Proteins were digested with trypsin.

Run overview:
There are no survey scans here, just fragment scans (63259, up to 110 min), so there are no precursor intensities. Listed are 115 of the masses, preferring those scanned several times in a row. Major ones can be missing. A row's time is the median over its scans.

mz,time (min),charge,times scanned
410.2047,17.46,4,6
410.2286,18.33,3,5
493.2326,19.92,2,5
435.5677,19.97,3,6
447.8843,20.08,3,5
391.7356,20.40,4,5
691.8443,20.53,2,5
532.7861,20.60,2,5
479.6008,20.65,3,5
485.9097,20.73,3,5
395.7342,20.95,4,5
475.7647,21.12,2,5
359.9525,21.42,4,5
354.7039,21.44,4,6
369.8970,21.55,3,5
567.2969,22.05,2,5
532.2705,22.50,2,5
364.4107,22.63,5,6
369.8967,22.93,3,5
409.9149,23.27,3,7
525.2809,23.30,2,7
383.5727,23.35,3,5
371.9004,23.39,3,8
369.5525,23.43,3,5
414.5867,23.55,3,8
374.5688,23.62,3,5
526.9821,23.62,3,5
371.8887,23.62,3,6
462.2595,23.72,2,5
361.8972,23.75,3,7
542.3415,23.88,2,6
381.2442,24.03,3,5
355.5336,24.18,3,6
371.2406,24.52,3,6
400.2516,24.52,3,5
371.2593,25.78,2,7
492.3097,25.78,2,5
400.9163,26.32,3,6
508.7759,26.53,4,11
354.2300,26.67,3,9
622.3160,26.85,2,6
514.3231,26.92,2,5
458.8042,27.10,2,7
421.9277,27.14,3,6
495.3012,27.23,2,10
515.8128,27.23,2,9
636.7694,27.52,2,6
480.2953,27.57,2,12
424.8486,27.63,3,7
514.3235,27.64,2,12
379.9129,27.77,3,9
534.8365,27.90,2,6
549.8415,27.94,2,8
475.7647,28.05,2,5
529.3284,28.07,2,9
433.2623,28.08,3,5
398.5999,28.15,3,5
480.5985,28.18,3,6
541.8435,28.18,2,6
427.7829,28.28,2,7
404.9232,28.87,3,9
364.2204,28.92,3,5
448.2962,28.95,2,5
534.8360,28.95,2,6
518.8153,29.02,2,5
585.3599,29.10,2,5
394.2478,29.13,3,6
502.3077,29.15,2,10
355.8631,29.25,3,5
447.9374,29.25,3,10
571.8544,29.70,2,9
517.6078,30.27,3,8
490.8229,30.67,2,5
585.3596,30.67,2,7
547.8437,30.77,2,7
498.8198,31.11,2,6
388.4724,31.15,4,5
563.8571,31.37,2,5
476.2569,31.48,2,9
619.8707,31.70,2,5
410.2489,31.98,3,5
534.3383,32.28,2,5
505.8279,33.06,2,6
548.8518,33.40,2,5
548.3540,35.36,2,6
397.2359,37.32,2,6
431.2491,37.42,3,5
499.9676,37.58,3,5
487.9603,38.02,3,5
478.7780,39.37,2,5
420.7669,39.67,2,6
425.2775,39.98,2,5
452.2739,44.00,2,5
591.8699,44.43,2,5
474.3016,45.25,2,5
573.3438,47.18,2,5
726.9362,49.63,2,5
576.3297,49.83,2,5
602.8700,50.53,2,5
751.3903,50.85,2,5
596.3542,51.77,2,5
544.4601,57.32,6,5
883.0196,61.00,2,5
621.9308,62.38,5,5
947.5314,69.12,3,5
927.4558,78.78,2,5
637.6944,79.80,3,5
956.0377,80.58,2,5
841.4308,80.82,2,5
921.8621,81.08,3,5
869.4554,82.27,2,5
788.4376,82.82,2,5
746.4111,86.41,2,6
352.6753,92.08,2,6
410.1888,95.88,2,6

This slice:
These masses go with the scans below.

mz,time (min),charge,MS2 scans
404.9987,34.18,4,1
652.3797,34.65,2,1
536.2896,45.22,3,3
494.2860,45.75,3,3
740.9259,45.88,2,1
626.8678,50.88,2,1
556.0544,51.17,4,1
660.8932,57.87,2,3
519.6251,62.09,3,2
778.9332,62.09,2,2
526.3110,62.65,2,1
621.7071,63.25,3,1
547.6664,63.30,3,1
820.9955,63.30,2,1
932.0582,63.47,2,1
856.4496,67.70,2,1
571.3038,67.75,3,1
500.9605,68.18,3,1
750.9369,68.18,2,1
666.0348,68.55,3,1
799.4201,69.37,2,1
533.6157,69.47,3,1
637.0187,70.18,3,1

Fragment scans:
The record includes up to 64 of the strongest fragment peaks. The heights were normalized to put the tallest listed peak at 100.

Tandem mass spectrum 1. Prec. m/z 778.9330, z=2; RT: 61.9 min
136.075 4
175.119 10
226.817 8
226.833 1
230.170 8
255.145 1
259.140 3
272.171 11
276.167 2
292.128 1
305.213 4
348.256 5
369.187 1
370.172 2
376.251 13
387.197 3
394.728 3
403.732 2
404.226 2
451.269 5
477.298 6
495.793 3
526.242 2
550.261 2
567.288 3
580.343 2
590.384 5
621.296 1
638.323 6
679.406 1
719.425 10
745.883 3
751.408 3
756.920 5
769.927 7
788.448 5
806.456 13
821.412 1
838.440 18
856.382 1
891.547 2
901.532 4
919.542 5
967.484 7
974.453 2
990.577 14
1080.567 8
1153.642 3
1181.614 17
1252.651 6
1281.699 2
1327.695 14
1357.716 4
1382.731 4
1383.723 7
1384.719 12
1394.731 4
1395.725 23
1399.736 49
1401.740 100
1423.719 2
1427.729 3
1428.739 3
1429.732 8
Fragment annotation: y1 +R (175.119) | y2 +T (276.167) | y3 +Q (404.226) | y4 +Y (567.288) | y5 +A (638.323) | y6 +I (751.408) | y7 +S (838.440) | y8 +E (967.484) | y9 +L (1080.567) | y10 +T (1181.614) | b1 +[+304.2071]-A (376.251) | b2 +T (477.298) | b3 +L (590.384) | b4 +E (719.425) | b5 +S (806.456) | b6 +I (919.542) | b7 +A (990.577) | b8 +Y (1153.642) | b9 +Q (1281.699) | y2-NH3 (259.140) | y3-NH3 (387.197) | y4-NH3 (550.261) | y5-NH3 (621.296) | y7-NH3 (821.412) | b5-H2O (788.448) | b6-H2O (901.532) | a1 (348.256) | a6 (891.547) | precursor-H2O++ (769.927) | Y immonium (136.075) | whole tag (305.213)
Putative IDs:
1) [+304.2071]-ATLESIAYQTR, very strong, 99%

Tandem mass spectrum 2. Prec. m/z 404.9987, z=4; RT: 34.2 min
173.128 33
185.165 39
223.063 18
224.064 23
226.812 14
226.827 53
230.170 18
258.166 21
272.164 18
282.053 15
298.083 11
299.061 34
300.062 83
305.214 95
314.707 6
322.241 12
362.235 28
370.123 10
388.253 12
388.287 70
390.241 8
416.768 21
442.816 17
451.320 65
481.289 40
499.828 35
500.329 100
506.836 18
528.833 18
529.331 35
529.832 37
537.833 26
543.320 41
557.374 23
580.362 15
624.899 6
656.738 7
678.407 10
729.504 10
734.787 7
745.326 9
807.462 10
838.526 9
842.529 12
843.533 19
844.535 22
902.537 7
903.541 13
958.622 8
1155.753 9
Fragment annotation: y1 +K[+304.2071] (451.320) | y3+++ +AR (226.827) | y4++ +P (388.253) | y5++ +G (416.768) | y6++ +E (481.289) | y7++ +I (537.833) | b2 +[+304.2071]-TH (543.320) | b2++ (272.164) | y7-H2O++ (528.833) | whole tag (305.214)
Putative IDs:
1) [+304.2071]-THIEGPARK[+304.2071], strong, 90%

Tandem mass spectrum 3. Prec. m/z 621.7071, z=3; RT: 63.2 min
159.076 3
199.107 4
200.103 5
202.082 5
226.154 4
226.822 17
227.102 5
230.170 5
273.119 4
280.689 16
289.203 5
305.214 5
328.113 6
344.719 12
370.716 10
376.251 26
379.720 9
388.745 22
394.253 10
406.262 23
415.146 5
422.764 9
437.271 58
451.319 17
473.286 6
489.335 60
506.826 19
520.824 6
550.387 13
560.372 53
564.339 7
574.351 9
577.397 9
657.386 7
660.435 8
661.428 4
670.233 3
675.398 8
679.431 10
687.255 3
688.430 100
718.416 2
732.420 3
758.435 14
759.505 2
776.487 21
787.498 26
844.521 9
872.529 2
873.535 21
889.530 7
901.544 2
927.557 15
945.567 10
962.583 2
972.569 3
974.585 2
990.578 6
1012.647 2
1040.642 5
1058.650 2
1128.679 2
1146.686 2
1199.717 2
Fragment annotation: y1 +K[+304.2071] (451.319) | y2 +V (550.387) | y3 +E (679.431) | y4 +P (776.487) | y4++ (388.745) | y5 +P (873.535) | y5++ (437.271) | y6 +T (974.585) | b1 +[+304.2071]-T (406.262) | b3 +PA (574.351) | b4 +T (675.398) | b6 +TL (889.530) | b7 +T (990.578) | b4-H2O (657.386) | b5-H2O (758.435) | b7-H2O (972.569) | a7 (962.583) | whole tag (305.214)
Putative IDs:
1) [+304.2071]-TPATTLTPPEVK[+304.2071], very strong, 99%

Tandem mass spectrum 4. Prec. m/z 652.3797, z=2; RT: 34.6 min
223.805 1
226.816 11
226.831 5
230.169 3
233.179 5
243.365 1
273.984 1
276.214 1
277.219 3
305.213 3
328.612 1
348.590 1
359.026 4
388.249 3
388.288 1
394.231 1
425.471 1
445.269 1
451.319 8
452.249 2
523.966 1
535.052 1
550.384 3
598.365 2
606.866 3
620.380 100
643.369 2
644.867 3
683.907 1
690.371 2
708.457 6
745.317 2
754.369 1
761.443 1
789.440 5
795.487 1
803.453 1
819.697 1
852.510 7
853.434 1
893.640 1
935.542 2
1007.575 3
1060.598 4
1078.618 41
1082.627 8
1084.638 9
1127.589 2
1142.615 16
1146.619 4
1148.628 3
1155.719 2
Fragment annotation: y1 +K[+304.2071] (451.319) | y2 +V (550.384) | y4 +GT (708.457) | y5 +S (795.487) | y6 +G (852.510) | b1 +[+304.2071]-M[+15.9949] (452.249) | b5 (754.369) | b6 +V (853.434) | b2-CH4SO (445.269) | b5-CH4SO (690.371) | b6-CH4SO (789.440) | precursor-CH4SO++ (620.380) | precursor-H2O++ (643.369) | whole tag (305.213)
Putative IDs:
1) [+304.2071]-M[+15.9949]GSGTVK[+304.2071], strong, 90%

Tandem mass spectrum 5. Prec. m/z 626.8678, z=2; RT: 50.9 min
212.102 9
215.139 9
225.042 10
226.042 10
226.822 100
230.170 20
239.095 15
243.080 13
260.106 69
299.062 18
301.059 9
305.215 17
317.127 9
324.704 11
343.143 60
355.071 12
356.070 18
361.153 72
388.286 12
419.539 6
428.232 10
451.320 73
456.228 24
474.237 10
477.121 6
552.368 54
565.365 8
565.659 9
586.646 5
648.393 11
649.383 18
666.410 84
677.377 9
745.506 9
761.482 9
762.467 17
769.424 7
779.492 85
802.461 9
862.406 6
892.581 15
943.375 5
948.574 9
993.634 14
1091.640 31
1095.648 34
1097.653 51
Fragment annotation: y1 +K[+304.2071] (451.320) | y2 +T (552.368) | y3 +N (666.410) | y4 +I (779.492) | y5 +I (892.581) | y6 +T (993.634) | b2 +MQ (260.106) | b3 +T (361.153) | b4 +I (474.237) | y3-NH3 (649.383) | y4-H2O (761.482) | y4-NH3 (762.467) | b2-NH3 (243.080) | b3-H2O (343.143) | b4-H2O (456.228) | int. TI (215.139) | whole tag (305.215)
Putative IDs:
1) MQTIINTK[+304.2071], very strong, 99%

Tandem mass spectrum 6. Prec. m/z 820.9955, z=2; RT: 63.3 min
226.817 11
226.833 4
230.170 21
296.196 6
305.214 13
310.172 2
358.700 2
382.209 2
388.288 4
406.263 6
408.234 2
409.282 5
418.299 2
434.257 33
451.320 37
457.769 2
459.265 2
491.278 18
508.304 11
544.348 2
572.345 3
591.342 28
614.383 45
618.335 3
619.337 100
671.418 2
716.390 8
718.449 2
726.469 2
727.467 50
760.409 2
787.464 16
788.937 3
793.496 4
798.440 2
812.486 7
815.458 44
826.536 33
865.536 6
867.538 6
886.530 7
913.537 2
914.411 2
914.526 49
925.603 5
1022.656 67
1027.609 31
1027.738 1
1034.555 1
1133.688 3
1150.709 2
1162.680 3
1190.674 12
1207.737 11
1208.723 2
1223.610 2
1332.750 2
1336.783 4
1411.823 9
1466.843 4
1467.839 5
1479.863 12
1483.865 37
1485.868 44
Fragment annotation: y1 +K[+304.2071] (451.320) | y2 +Y (614.383) | y3 +L (727.467) | y4 +V (826.536) | y5 +V (925.603) | y6 +P (1022.656) | y7 +Q (1150.709) | y8 +G (1207.737) | b1 +[+304.2071]-E (434.257) | b2 +G (491.278) | b3 +Q (619.337) | b4 +P (716.390) | b5 +V (815.458) | b6 +V (914.526) | b7 +L (1027.609) | b8 +Y (1190.674) | y7-NH3 (1133.688) | a1 (406.263) | a3 (591.342) | a5 (787.464) | a6 (886.530) | a8 (1162.680) | precursor-NH3++ (812.486) | int. PVV (296.196) | int. GQPV (382.209) | int. PVVL (409.282) | int. PVVLY (572.345) | whole tag (305.214)
Putative IDs:
1) [+304.2071]-EGQPVVLYK[+304.2071], very strong, 99%

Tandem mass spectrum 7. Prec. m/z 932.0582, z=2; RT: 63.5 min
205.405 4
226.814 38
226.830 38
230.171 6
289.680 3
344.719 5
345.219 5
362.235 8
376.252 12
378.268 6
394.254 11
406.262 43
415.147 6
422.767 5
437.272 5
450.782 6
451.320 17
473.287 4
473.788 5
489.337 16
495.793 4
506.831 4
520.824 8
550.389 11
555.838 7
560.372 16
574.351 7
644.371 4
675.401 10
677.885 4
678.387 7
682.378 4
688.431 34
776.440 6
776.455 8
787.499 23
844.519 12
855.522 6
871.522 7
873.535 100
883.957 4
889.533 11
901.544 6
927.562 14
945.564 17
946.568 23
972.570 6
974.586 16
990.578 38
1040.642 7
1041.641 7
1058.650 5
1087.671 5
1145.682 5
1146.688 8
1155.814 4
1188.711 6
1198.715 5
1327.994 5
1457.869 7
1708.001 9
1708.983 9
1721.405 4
The same neutral mass as scan 3, in a different charge state and at about the same time. The peaks in common include that scan's b3, b4, b6, b7, y1, y2, y5 and y6.
Fragment annotation: y1 +K[+304.2071] (451.320) | y2 +V (550.389) | y5 +PPE (873.535) | y6 +T (974.586) | y7 +L (1087.671) | y8 +T (1188.711) | y11 +PAT (1457.869) | b1 +[+304.2071]-T (406.262) | b3 +PA (574.351) | b4 +T (675.401) | b5 +T (776.455) | b6 +L (889.533) | b7 +T (990.578) | y5-H2O (855.522) | b6-H2O (871.522) | b7-H2O (972.570) | a1 (378.268)
Putative IDs:
1) [+304.2071]-TPATTLTPPEVK[+304.2071], very strong, 99%

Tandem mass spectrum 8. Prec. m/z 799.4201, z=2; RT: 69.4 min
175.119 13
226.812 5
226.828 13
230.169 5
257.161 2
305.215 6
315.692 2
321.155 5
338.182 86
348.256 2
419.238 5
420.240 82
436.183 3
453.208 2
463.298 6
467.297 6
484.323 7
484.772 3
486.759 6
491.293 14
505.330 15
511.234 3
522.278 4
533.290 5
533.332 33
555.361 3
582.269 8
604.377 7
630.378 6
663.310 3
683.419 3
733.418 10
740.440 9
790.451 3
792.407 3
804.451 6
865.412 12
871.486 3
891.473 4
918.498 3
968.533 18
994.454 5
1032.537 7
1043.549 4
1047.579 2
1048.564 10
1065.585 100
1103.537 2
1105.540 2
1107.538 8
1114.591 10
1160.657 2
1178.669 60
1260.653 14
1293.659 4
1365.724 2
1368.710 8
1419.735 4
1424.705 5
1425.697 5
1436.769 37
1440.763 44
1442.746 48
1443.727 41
Fragment annotation: y1 +R (175.119) | y2 +Y (338.182) | y3 +D (453.208) | y7 (865.412) | y8 +E (994.454) | y9 +L (1107.538) | b1 +[+304.2071]-W (491.293) | b2 +L (604.377) | b3 +E (733.418) | b4 +A (804.451) | b5 +N (918.498) | b6 +N (1032.537) | b8 +ID (1260.653) | y2-NH3 (321.155) | y3-NH3 (436.183) | y5-NH3 (663.310) | a1 (463.298) | whole tag (305.215)
Putative IDs:
1) [+304.2071]-WLEANNIDYR, very strong, 99%
Likely also present: [+304.2071]-DIPPMGGAAPLVR/2 at m/z 799.46, with y4 (484.323) | y5 (555.361) | b3 (630.378) | y7 (683.419) | y8 (740.440) | y10 (968.533) | b8 (1043.549) | y11 (1065.585) | b9 (1114.591) | y12 (1178.669)

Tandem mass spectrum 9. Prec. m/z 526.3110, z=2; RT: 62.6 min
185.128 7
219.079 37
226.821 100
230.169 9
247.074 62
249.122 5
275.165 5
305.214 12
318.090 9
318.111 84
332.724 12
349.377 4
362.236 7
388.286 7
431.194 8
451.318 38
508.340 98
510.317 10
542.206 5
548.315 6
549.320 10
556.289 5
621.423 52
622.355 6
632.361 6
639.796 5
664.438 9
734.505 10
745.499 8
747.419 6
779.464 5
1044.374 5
Fragment annotation: y1 +K[+304.2071] (451.318) | y2 +G (508.340) | y3 +L (621.423) | y4 +L (734.505) | b2 +DM (247.074) | b3 +A (318.111) | b4 +L (431.194) | a2 (219.079) | int. AL (185.128) | whole tag (305.214)
Putative IDs:
1) DMALLGK[+304.2071], very strong, 98%

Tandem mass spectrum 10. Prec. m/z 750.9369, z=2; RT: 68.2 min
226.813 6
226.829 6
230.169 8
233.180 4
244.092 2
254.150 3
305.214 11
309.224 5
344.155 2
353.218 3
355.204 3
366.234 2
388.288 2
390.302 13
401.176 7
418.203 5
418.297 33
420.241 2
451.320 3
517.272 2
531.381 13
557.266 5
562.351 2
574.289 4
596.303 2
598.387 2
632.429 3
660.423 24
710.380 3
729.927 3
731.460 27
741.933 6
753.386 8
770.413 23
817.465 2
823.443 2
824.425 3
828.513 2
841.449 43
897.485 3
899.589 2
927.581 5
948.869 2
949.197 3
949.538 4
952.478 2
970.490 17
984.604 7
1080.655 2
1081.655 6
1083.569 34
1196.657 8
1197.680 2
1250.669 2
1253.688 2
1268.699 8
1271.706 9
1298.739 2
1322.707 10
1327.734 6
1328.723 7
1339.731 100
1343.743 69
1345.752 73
Fragment annotation: y4 (418.203) | y5 +V (517.272) | y6 +G (574.289) | y8 +PV (770.413) | y9 +A (841.449) | y10 +E (970.490) | y11 +L (1083.569) | b1 +[+304.2071]-L (418.297) | b2 +L (531.381) | b3 +E (660.423) | b4 +A (731.460) | b5 +P (828.513) | b6 +V (927.581) | b7 +G (984.604) | y3-NH3 (344.155) | y4-NH3 (401.176) | y6-NH3 (557.266) | y8-NH3 (753.386) | y9-H2O (823.443) | y9-NH3 (824.425) | y10-H2O (952.478) | a1 (390.302) | a3 (632.429) | a6 (899.589) | precursor-H2O++ (741.933) | int. GGE (244.092) | int. PVG (254.150) | int. PVGV (353.218) | whole tag (305.214)
Putative IDs:
1) [+304.2071]-LLEAPVGVGGER, very strong, 99%

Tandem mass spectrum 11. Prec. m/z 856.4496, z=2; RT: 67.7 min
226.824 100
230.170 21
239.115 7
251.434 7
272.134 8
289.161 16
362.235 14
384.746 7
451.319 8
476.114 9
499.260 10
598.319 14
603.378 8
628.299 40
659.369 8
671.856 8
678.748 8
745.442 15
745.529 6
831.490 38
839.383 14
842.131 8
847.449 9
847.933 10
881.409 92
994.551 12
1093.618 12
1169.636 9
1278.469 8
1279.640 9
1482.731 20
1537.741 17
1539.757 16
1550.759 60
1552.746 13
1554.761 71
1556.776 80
Fragment annotation: y2 +NR (289.161) | y7 (881.409) | b1 +[+304.2071]-G (362.235) | b4 +AGL (603.378) | b6 +LD (831.490) | b7 +Y (994.551) | b8 +V (1093.618) | y2-NH3 (272.134) | precursor-H2O++ (847.449) | precursor-NH3++ (847.933)
Putative IDs:
1) [+304.2071]-GAGLLDYVNSENR, very strong, 99%

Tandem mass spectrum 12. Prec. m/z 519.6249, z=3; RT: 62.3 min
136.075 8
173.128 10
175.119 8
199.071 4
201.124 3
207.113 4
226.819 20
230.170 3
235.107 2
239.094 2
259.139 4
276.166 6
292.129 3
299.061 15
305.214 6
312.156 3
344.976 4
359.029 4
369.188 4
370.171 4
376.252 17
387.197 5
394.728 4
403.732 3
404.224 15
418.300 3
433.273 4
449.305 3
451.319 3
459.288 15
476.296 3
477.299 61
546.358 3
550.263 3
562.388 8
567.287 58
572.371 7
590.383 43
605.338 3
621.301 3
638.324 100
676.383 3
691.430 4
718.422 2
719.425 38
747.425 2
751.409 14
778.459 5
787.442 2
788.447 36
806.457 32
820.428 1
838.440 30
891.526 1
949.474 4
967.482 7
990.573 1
The same neutral mass as scan 1, at another charge and at about the same time. The peaks in common include scan 1's y1, y2, y3, y4, y5, y6, y7 and y8.
Fragment annotation: y1 +R (175.119) | y2 +T (276.166) | y3 +Q (404.224) | y4 +Y (567.287) | y5 +A (638.324) | y6 +I (751.409) | y7 +S (838.440) | y8 +E (967.482) | b1 +[+304.2071]-A (376.252) | b2 +T (477.299) | b3 +L (590.383) | b4 +E (719.425) | b5 +S (806.457) | b7 +IA (990.573) | y2-NH3 (259.139) | y3-NH3 (387.197) | y4-NH3 (550.263) | y5-NH3 (621.301) | y7-H2O (820.428) | y8-H2O (949.474) | b2-H2O (459.288) | b3-H2O (572.371) | b5-H2O (788.447) | a2 (449.305) | a3 (562.388) | a4 (691.430) | a5 (778.459) | int. SI-CO (173.128) | int. SI (201.124) | int. AY-CO (207.113) | int. AY (235.107) | int. YQ (292.129) | Y immonium (136.075) | whole tag (305.214)
Putative IDs:
1) [+304.2071]-ATLESIAYQTR, very strong, 99%

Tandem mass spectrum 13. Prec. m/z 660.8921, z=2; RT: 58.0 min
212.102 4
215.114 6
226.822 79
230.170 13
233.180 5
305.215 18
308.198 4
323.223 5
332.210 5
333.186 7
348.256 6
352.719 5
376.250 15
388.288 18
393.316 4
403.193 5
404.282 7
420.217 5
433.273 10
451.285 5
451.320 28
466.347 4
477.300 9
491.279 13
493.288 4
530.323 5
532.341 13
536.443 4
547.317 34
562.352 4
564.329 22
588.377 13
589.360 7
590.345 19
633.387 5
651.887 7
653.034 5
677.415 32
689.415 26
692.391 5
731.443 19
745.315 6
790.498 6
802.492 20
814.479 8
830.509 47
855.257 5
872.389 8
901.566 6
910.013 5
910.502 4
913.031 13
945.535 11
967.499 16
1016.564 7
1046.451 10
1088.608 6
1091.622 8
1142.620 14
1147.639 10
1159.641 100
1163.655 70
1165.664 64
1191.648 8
Fragment annotation: y3 +TGR (333.186) | y4 +S (420.217) | y7 +VLV (731.443) | y8 +V (830.509) | y9 +D (945.535) | b1 +[+304.2071]-A (376.250) | b2 +D (491.279) | b3 +V (590.345) | b4 +V (689.415) | b5 +L (802.492) | b6 +V (901.566) | y2-NH3 (215.114) | y4-NH3 (403.193) | a1 (348.256) | a3 (562.352) | precursor-H2O++ (651.887) | whole tag (305.215)
Putative IDs:
1) [+304.2071]-ADVVLVSTGR, very strong, 99%

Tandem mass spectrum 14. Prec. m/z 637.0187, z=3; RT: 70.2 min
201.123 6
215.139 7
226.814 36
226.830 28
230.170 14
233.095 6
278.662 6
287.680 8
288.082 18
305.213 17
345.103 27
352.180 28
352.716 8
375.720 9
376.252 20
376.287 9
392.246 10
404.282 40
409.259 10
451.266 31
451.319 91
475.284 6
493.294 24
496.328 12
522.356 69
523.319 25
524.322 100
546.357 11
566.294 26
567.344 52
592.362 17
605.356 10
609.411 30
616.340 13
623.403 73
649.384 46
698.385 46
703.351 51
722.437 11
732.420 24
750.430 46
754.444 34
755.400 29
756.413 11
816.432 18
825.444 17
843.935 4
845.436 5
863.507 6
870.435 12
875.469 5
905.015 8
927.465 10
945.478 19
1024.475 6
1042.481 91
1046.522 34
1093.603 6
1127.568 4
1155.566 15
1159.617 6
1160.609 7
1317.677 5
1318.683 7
Fragment annotation: y3 +YLR (451.266) | y4 +D (566.294) | y5 +H (703.351) | y5++ (352.180) | y6 +I (816.432) | y7 +E (945.478) | y8 +T (1046.522) | y9 +I (1159.617) | y11 +GT (1317.677) | b1 +[+304.2071]-S (392.246) | b2 +T (493.294) | b3 +V (592.362) | b4 +G (649.384) | b5 +T (750.430) | b6 +I (863.507) | b8 +TE (1093.603) | y7-H2O (927.465) | b2-H2O (475.284) | b5-H2O (732.420) | a5 (722.437) | whole tag (305.213) | y11 13C (1318.683)
Putative IDs:
1) [+304.2071]-STVGTITEIHDYLR, very strong, 99%

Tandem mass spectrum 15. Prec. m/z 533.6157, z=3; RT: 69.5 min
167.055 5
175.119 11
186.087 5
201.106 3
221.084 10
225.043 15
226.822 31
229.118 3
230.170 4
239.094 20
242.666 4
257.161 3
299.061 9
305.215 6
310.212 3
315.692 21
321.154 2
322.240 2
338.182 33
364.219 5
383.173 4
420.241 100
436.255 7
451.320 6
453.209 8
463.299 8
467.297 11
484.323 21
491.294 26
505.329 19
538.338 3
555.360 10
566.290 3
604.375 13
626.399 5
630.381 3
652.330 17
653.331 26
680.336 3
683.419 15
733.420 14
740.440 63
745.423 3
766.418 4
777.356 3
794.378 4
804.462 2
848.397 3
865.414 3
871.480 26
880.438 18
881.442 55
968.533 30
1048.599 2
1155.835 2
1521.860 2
Fragment annotation: y1 +R (175.119) | y2 +Y (338.182) | y3 +D (453.209) | y4 +I (566.290) | y5 +N (680.336) | y6 +N (794.378) | y7 +A (865.414) | b1 +[+304.2071]-W (491.294) | b2 +L (604.375) | b3 +E (733.420) | b4 +A (804.462) | y2-NH3 (321.154) | y6-NH3 (777.356) | y7-NH3 (848.397) | a1 (463.299) | whole tag (305.215)
Putative IDs:
1) [+304.2071]-WLEANNIDYR at M+1, very strong, 99%

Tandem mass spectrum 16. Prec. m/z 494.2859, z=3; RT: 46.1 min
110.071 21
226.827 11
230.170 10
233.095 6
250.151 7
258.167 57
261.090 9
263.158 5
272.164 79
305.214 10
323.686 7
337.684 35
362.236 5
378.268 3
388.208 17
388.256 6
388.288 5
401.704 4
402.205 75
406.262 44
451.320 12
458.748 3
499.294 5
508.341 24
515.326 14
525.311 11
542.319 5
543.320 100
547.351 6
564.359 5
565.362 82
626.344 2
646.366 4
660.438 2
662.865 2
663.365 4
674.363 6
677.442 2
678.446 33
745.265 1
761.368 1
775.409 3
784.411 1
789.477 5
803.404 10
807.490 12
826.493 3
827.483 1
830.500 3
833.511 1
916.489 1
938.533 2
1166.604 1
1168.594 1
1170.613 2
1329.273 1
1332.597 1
Fragment annotation: y1 +K[+304.2071] (451.320) | y2 +G (508.341) | y3 +G (565.362) | y4 +L (678.446) | y5 +E (807.490) | y6 +M (938.533) | b1 +[+304.2071]-T (406.262) | b2 +H (543.320) | b2++ (272.164) | b3 +M (674.363) | b3++ (337.684) | b4 +E (803.404) | b4++ (402.205) | b5 +L (916.489) | b5++ (458.748) | y3-H2O (547.351) | y4-H2O (660.438) | y5-H2O (789.477) | b2-H2O (525.311) | b2-H2O++ (263.158) | a1 (378.268) | a2 (515.326) | a3 (646.366) | a4 (775.409) | int. ME-CO (233.095) | int. ME (261.090) | H immonium (110.071) | whole tag (305.214)
Putative IDs:
1) [+304.2071]-THMELGGK[+304.2071], very strong, 99%

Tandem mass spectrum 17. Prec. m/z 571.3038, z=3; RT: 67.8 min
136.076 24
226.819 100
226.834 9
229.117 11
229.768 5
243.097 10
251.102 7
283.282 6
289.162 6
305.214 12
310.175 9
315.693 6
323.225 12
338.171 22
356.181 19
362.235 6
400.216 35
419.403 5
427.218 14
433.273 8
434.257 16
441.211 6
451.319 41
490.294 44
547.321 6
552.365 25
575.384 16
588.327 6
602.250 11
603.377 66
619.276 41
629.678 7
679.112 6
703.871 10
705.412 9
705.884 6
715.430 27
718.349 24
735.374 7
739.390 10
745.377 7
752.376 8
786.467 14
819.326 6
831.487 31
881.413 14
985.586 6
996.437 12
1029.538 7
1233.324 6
The same neutral mass as scan 11, in a different charge state and at about the same time. The peaks in common include scan 11's b1, b4, b6, y2 and y7.
Fragment annotation: y2 +NR (289.162) | y5 +NSE (619.276) | y6 +V (718.349) | y7 +Y (881.413) | y7++ (441.211) | y8 +D (996.437) | b1 +[+304.2071]-G (362.235) | b2 +A (433.273) | b3 +G (490.294) | b4 +L (603.377) | b6 +LD (831.487) | y5-NH3 (602.250) | a4 (575.384) | Y immonium (136.076) | whole tag (305.214)
Putative IDs:
1) [+304.2071]-GAGLLDYVNSENR, very strong, 99%

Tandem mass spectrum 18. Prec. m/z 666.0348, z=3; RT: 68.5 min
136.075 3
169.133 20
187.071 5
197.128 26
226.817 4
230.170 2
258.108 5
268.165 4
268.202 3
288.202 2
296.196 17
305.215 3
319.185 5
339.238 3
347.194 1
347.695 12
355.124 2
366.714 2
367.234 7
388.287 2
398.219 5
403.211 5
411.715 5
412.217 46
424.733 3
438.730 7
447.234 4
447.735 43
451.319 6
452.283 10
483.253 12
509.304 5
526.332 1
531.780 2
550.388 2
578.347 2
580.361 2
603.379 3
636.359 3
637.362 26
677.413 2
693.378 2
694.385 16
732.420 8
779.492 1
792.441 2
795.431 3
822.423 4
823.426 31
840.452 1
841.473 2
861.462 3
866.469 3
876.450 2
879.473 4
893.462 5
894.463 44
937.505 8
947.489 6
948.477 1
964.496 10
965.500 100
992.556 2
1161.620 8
Fragment annotation: y1 +K[+304.2071] (451.319) | y2 +E (580.361) | y4 +FN (841.473) | b3 +[+304.2071]-VSS (578.347) | b4 +V (677.413) | b5 +N[+0.9840] (792.441) | b6 +S (879.473) | b7 +I (992.556) | b6-H2O (861.462) | Y immonium (136.075) | whole tag (305.215)
Putative IDs:
1) [+304.2071]-VSSVN[+0.9840]SIYFNEK[+304.2071], strong, 85%

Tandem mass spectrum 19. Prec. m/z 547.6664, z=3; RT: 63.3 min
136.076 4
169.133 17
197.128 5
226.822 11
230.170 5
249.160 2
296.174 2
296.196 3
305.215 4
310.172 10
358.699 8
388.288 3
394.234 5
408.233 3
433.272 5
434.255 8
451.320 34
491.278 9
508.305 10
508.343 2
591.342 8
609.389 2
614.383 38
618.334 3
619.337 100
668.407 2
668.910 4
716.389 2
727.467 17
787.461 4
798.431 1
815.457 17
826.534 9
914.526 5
The same neutral mass as scan 6, at another charge and at about the same time. Recurring here: scan 6's b3, b4, b5, b6, y1, y2, y3 and y4.
Fragment annotation: y1 +K[+304.2071] (451.320) | y2 +Y (614.383) | y3 +L (727.467) | y4 +V (826.534) | b1 +[+304.2071]-E (434.255) | b2 +G (491.278) | b3 +Q (619.337) | b4 +P (716.389) | b5 +V (815.457) | b6 +V (914.526) | b5-NH3 (798.431) | a3 (591.342) | a5 (787.461) | int. PV-CO (169.133) | int. PV (197.128) | int. PVV (296.196) | Y immonium (136.076) | whole tag (305.215)
Putative IDs:
1) [+304.2071]-EGQPVVLYK[+304.2071], very strong, 99%

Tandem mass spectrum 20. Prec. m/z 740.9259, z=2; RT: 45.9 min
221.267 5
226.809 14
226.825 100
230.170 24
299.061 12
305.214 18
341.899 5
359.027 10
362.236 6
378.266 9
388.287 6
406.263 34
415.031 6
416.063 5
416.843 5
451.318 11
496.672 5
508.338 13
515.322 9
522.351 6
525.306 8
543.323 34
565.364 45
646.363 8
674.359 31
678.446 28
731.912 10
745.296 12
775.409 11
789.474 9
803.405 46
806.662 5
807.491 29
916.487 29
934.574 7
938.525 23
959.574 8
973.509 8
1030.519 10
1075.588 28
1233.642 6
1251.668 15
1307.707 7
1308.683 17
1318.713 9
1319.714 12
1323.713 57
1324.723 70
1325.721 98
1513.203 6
Same neutral mass as scan 16, at another charge and at about the same time. The peaks in common include scan 16's b4, b5, y1, y2, y3, y4, y5 and y6.
Fragment annotation: y1 +K[+304.2071] (451.318) | y2 +G (508.338) | y3 +G (565.364) | y4 +L (678.446) | y5 +E (807.491) | y6 +M (938.525) | y7 +H (1075.588) | b1 +[+304.2071]-T (406.263) | b2 +H (543.323) | b3 +M (674.359) | b4 +E (803.405) | b5 +L (916.487) | b6 +G (973.509) | b7 +G (1030.519) | y5-H2O (789.474) | b2-H2O (525.306) | a1 (378.266) | a2 (515.322) | a3 (646.363) | a4 (775.409) | precursor-H2O++ (731.912) | whole tag (305.214)
Putative IDs:
1) [+304.2071]-THMELGGK[+304.2071], very strong, 99%

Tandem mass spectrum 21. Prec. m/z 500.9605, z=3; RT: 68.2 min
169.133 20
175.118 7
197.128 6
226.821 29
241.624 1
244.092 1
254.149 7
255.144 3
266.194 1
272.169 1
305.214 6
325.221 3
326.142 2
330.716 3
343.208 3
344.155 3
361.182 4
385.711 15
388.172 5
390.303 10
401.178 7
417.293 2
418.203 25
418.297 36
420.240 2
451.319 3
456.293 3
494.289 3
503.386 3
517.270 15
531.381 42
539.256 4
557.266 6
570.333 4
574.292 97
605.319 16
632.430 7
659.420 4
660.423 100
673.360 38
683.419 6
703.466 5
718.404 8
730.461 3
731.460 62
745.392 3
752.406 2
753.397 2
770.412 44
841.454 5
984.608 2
The same neutral mass as scan 10, at another charge and at about the same time. Shared peaks include scan 10's b3, b4, b7, y4, y5, y6, y8 and y9.
Fragment annotation: y1 +R (175.118) | y3 +GE (361.182) | y4 +G (418.203) | y5 +V (517.270) | y6 +G (574.292) | y7 +V (673.360) | y8 +P (770.412) | y8++ (385.711) | y9 +A (841.454) | b1 +[+304.2071]-L (418.297) | b2 +L (531.381) | b3 +E (660.423) | b4 +A (731.460) | b7 +PVG (984.608) | y3-NH3 (344.155) | y4-NH3 (401.178) | y6-NH3 (557.266) | y8-H2O (752.406) | a1 (390.303) | a2 (503.386) | a3 (632.430) | a4 (703.466) | int. PV-CO (169.133) | int. PV (197.128) | int. GGE (244.092) | int. PVG (254.149) | whole tag (305.214)
Putative IDs:
1) [+304.2071]-LLEAPVGVGGER, very strong, 99%
Likely also present: [+304.2071]-DGQIVLNIAPR/3 at m/z 500.63, with y2 (272.169) | y3 (343.208) | y4 (456.293) | y5 (570.333) | b3 (605.319) | y6 (683.419) | b4 (718.404)

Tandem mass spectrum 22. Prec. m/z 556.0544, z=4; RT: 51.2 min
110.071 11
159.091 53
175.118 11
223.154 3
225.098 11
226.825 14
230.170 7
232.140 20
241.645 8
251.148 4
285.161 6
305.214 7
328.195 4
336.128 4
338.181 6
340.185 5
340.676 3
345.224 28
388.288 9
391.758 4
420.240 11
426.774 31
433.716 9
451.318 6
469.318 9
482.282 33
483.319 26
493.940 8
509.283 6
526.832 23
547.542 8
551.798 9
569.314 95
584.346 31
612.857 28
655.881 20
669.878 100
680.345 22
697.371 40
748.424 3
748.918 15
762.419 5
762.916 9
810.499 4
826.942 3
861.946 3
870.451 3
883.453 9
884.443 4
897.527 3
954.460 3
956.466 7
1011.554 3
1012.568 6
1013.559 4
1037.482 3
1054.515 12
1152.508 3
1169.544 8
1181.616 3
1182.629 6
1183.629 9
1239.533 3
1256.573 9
Fragment annotation: y1 +R (175.118) | y2 +G (232.140) | y3 +I (345.224) | y4 +H (482.282) | y4++ (241.645) | y5 +S (569.314) | y5++ (285.161) | y6 +Q (697.371) | y7 +W (883.453) | y9 +GN (1054.515) | y10 +N[+0.9840] (1169.544) | y11 +S (1256.573) | b1 +[+304.2071]-D (420.240) | b2++ +K[+304.2071] (426.774) | b3++ +I (483.319) | b4++ +S (526.832) | b5++ +N[+0.9840] (584.346) | b6++ +G (612.857) | b7++ +N (669.878) | b8++ +W (762.916) | b9++ +Q (826.942) | y3-NH3 (328.195) | y6-NH3 (680.345) | y6-H2O++ (340.185) | y6-NH3++ (340.676) | y7-NH3++ (433.716) | y9-NH3 (1037.482) | y10-NH3 (1152.508) | b10-NH3++ (861.946) | precursor-NH3++++ (551.798) | int. HI-CO (223.154) | int. SH (225.098) | int. HI (251.148) | int. SHI (338.181) | H immonium (110.071) | W immonium (159.091) | whole tag (305.214)
Putative IDs:
1) [+304.2071]-DK[+304.2071]ISN[+0.9840]GNWQSHIGR, very strong, 99%

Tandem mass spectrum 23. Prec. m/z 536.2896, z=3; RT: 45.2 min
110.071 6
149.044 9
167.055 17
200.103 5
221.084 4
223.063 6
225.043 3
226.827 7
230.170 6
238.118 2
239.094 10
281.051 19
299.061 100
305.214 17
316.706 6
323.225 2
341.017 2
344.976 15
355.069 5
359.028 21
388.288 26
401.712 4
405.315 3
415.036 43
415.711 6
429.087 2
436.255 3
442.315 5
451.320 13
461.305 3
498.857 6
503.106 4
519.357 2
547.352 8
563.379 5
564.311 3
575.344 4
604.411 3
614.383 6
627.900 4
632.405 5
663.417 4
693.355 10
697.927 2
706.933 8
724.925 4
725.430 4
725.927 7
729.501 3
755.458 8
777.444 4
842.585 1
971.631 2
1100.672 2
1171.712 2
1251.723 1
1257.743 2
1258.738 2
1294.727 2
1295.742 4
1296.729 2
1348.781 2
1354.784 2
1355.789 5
Fragment annotation: y1 +K[+304.2071] (451.320) | y2 +Y (614.383) | y3 +Y (777.444) | b1 +[+304.2071]-M (436.255) | b2 +Q (564.311) | b3 +E (693.355) | b4++ +H (415.711) | H immonium (110.071) | whole tag (305.214)
Putative IDs:
1) [+304.2071]-MQEHYYK[+304.2071], strong, 90%

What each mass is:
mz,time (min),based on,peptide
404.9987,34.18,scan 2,[+304.2071]-THIEGPARK[+304.2071]
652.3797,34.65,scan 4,[+304.2071]-M[+15.9949]GSGTVK[+304.2071]
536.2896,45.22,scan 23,[+304.2071]-MQEHYYK[+304.2071]
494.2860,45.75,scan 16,[+304.2071]-THMELGGK[+304.2071]
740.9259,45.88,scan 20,[+304.2071]-THMELGGK[+304.2071]
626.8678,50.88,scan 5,MQTIINTK[+304.2071]
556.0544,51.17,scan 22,[+304.2071]-DK[+304.2071]ISN[+0.9840]GNWQSHIGR
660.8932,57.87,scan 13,[+304.2071]-ADVVLVSTGR
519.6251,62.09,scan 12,[+304.2071]-ATLESIAYQTR
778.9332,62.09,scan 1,[+304.2071]-ATLESIAYQTR
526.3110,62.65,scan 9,DMALLGK[+304.2071]
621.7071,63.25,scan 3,[+304.2071]-TPATTLTPPEVK[+304.2071]
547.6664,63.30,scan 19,[+304.2071]-EGQPVVLYK[+304.2071]
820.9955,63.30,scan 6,[+304.2071]-EGQPVVLYK[+304.2071]
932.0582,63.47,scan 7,[+304.2071]-TPATTLTPPEVK[+304.2071]
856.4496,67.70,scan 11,[+304.2071]-GAGLLDYVNSENR
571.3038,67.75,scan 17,[+304.2071]-GAGLLDYVNSENR
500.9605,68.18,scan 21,[+304.2071]-LLEAPVGVGGER
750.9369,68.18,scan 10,[+304.2071]-LLEAPVGVGGER
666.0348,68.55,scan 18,[+304.2071]-VSSVN[+0.9840]SIYFNEK[+304.2071]
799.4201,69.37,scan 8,[+304.2071]-WLEANNIDYR
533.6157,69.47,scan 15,[+304.2071]-WLEANNIDYR at M+1
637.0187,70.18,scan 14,[+304.2071]-STVGTITEIHDYLR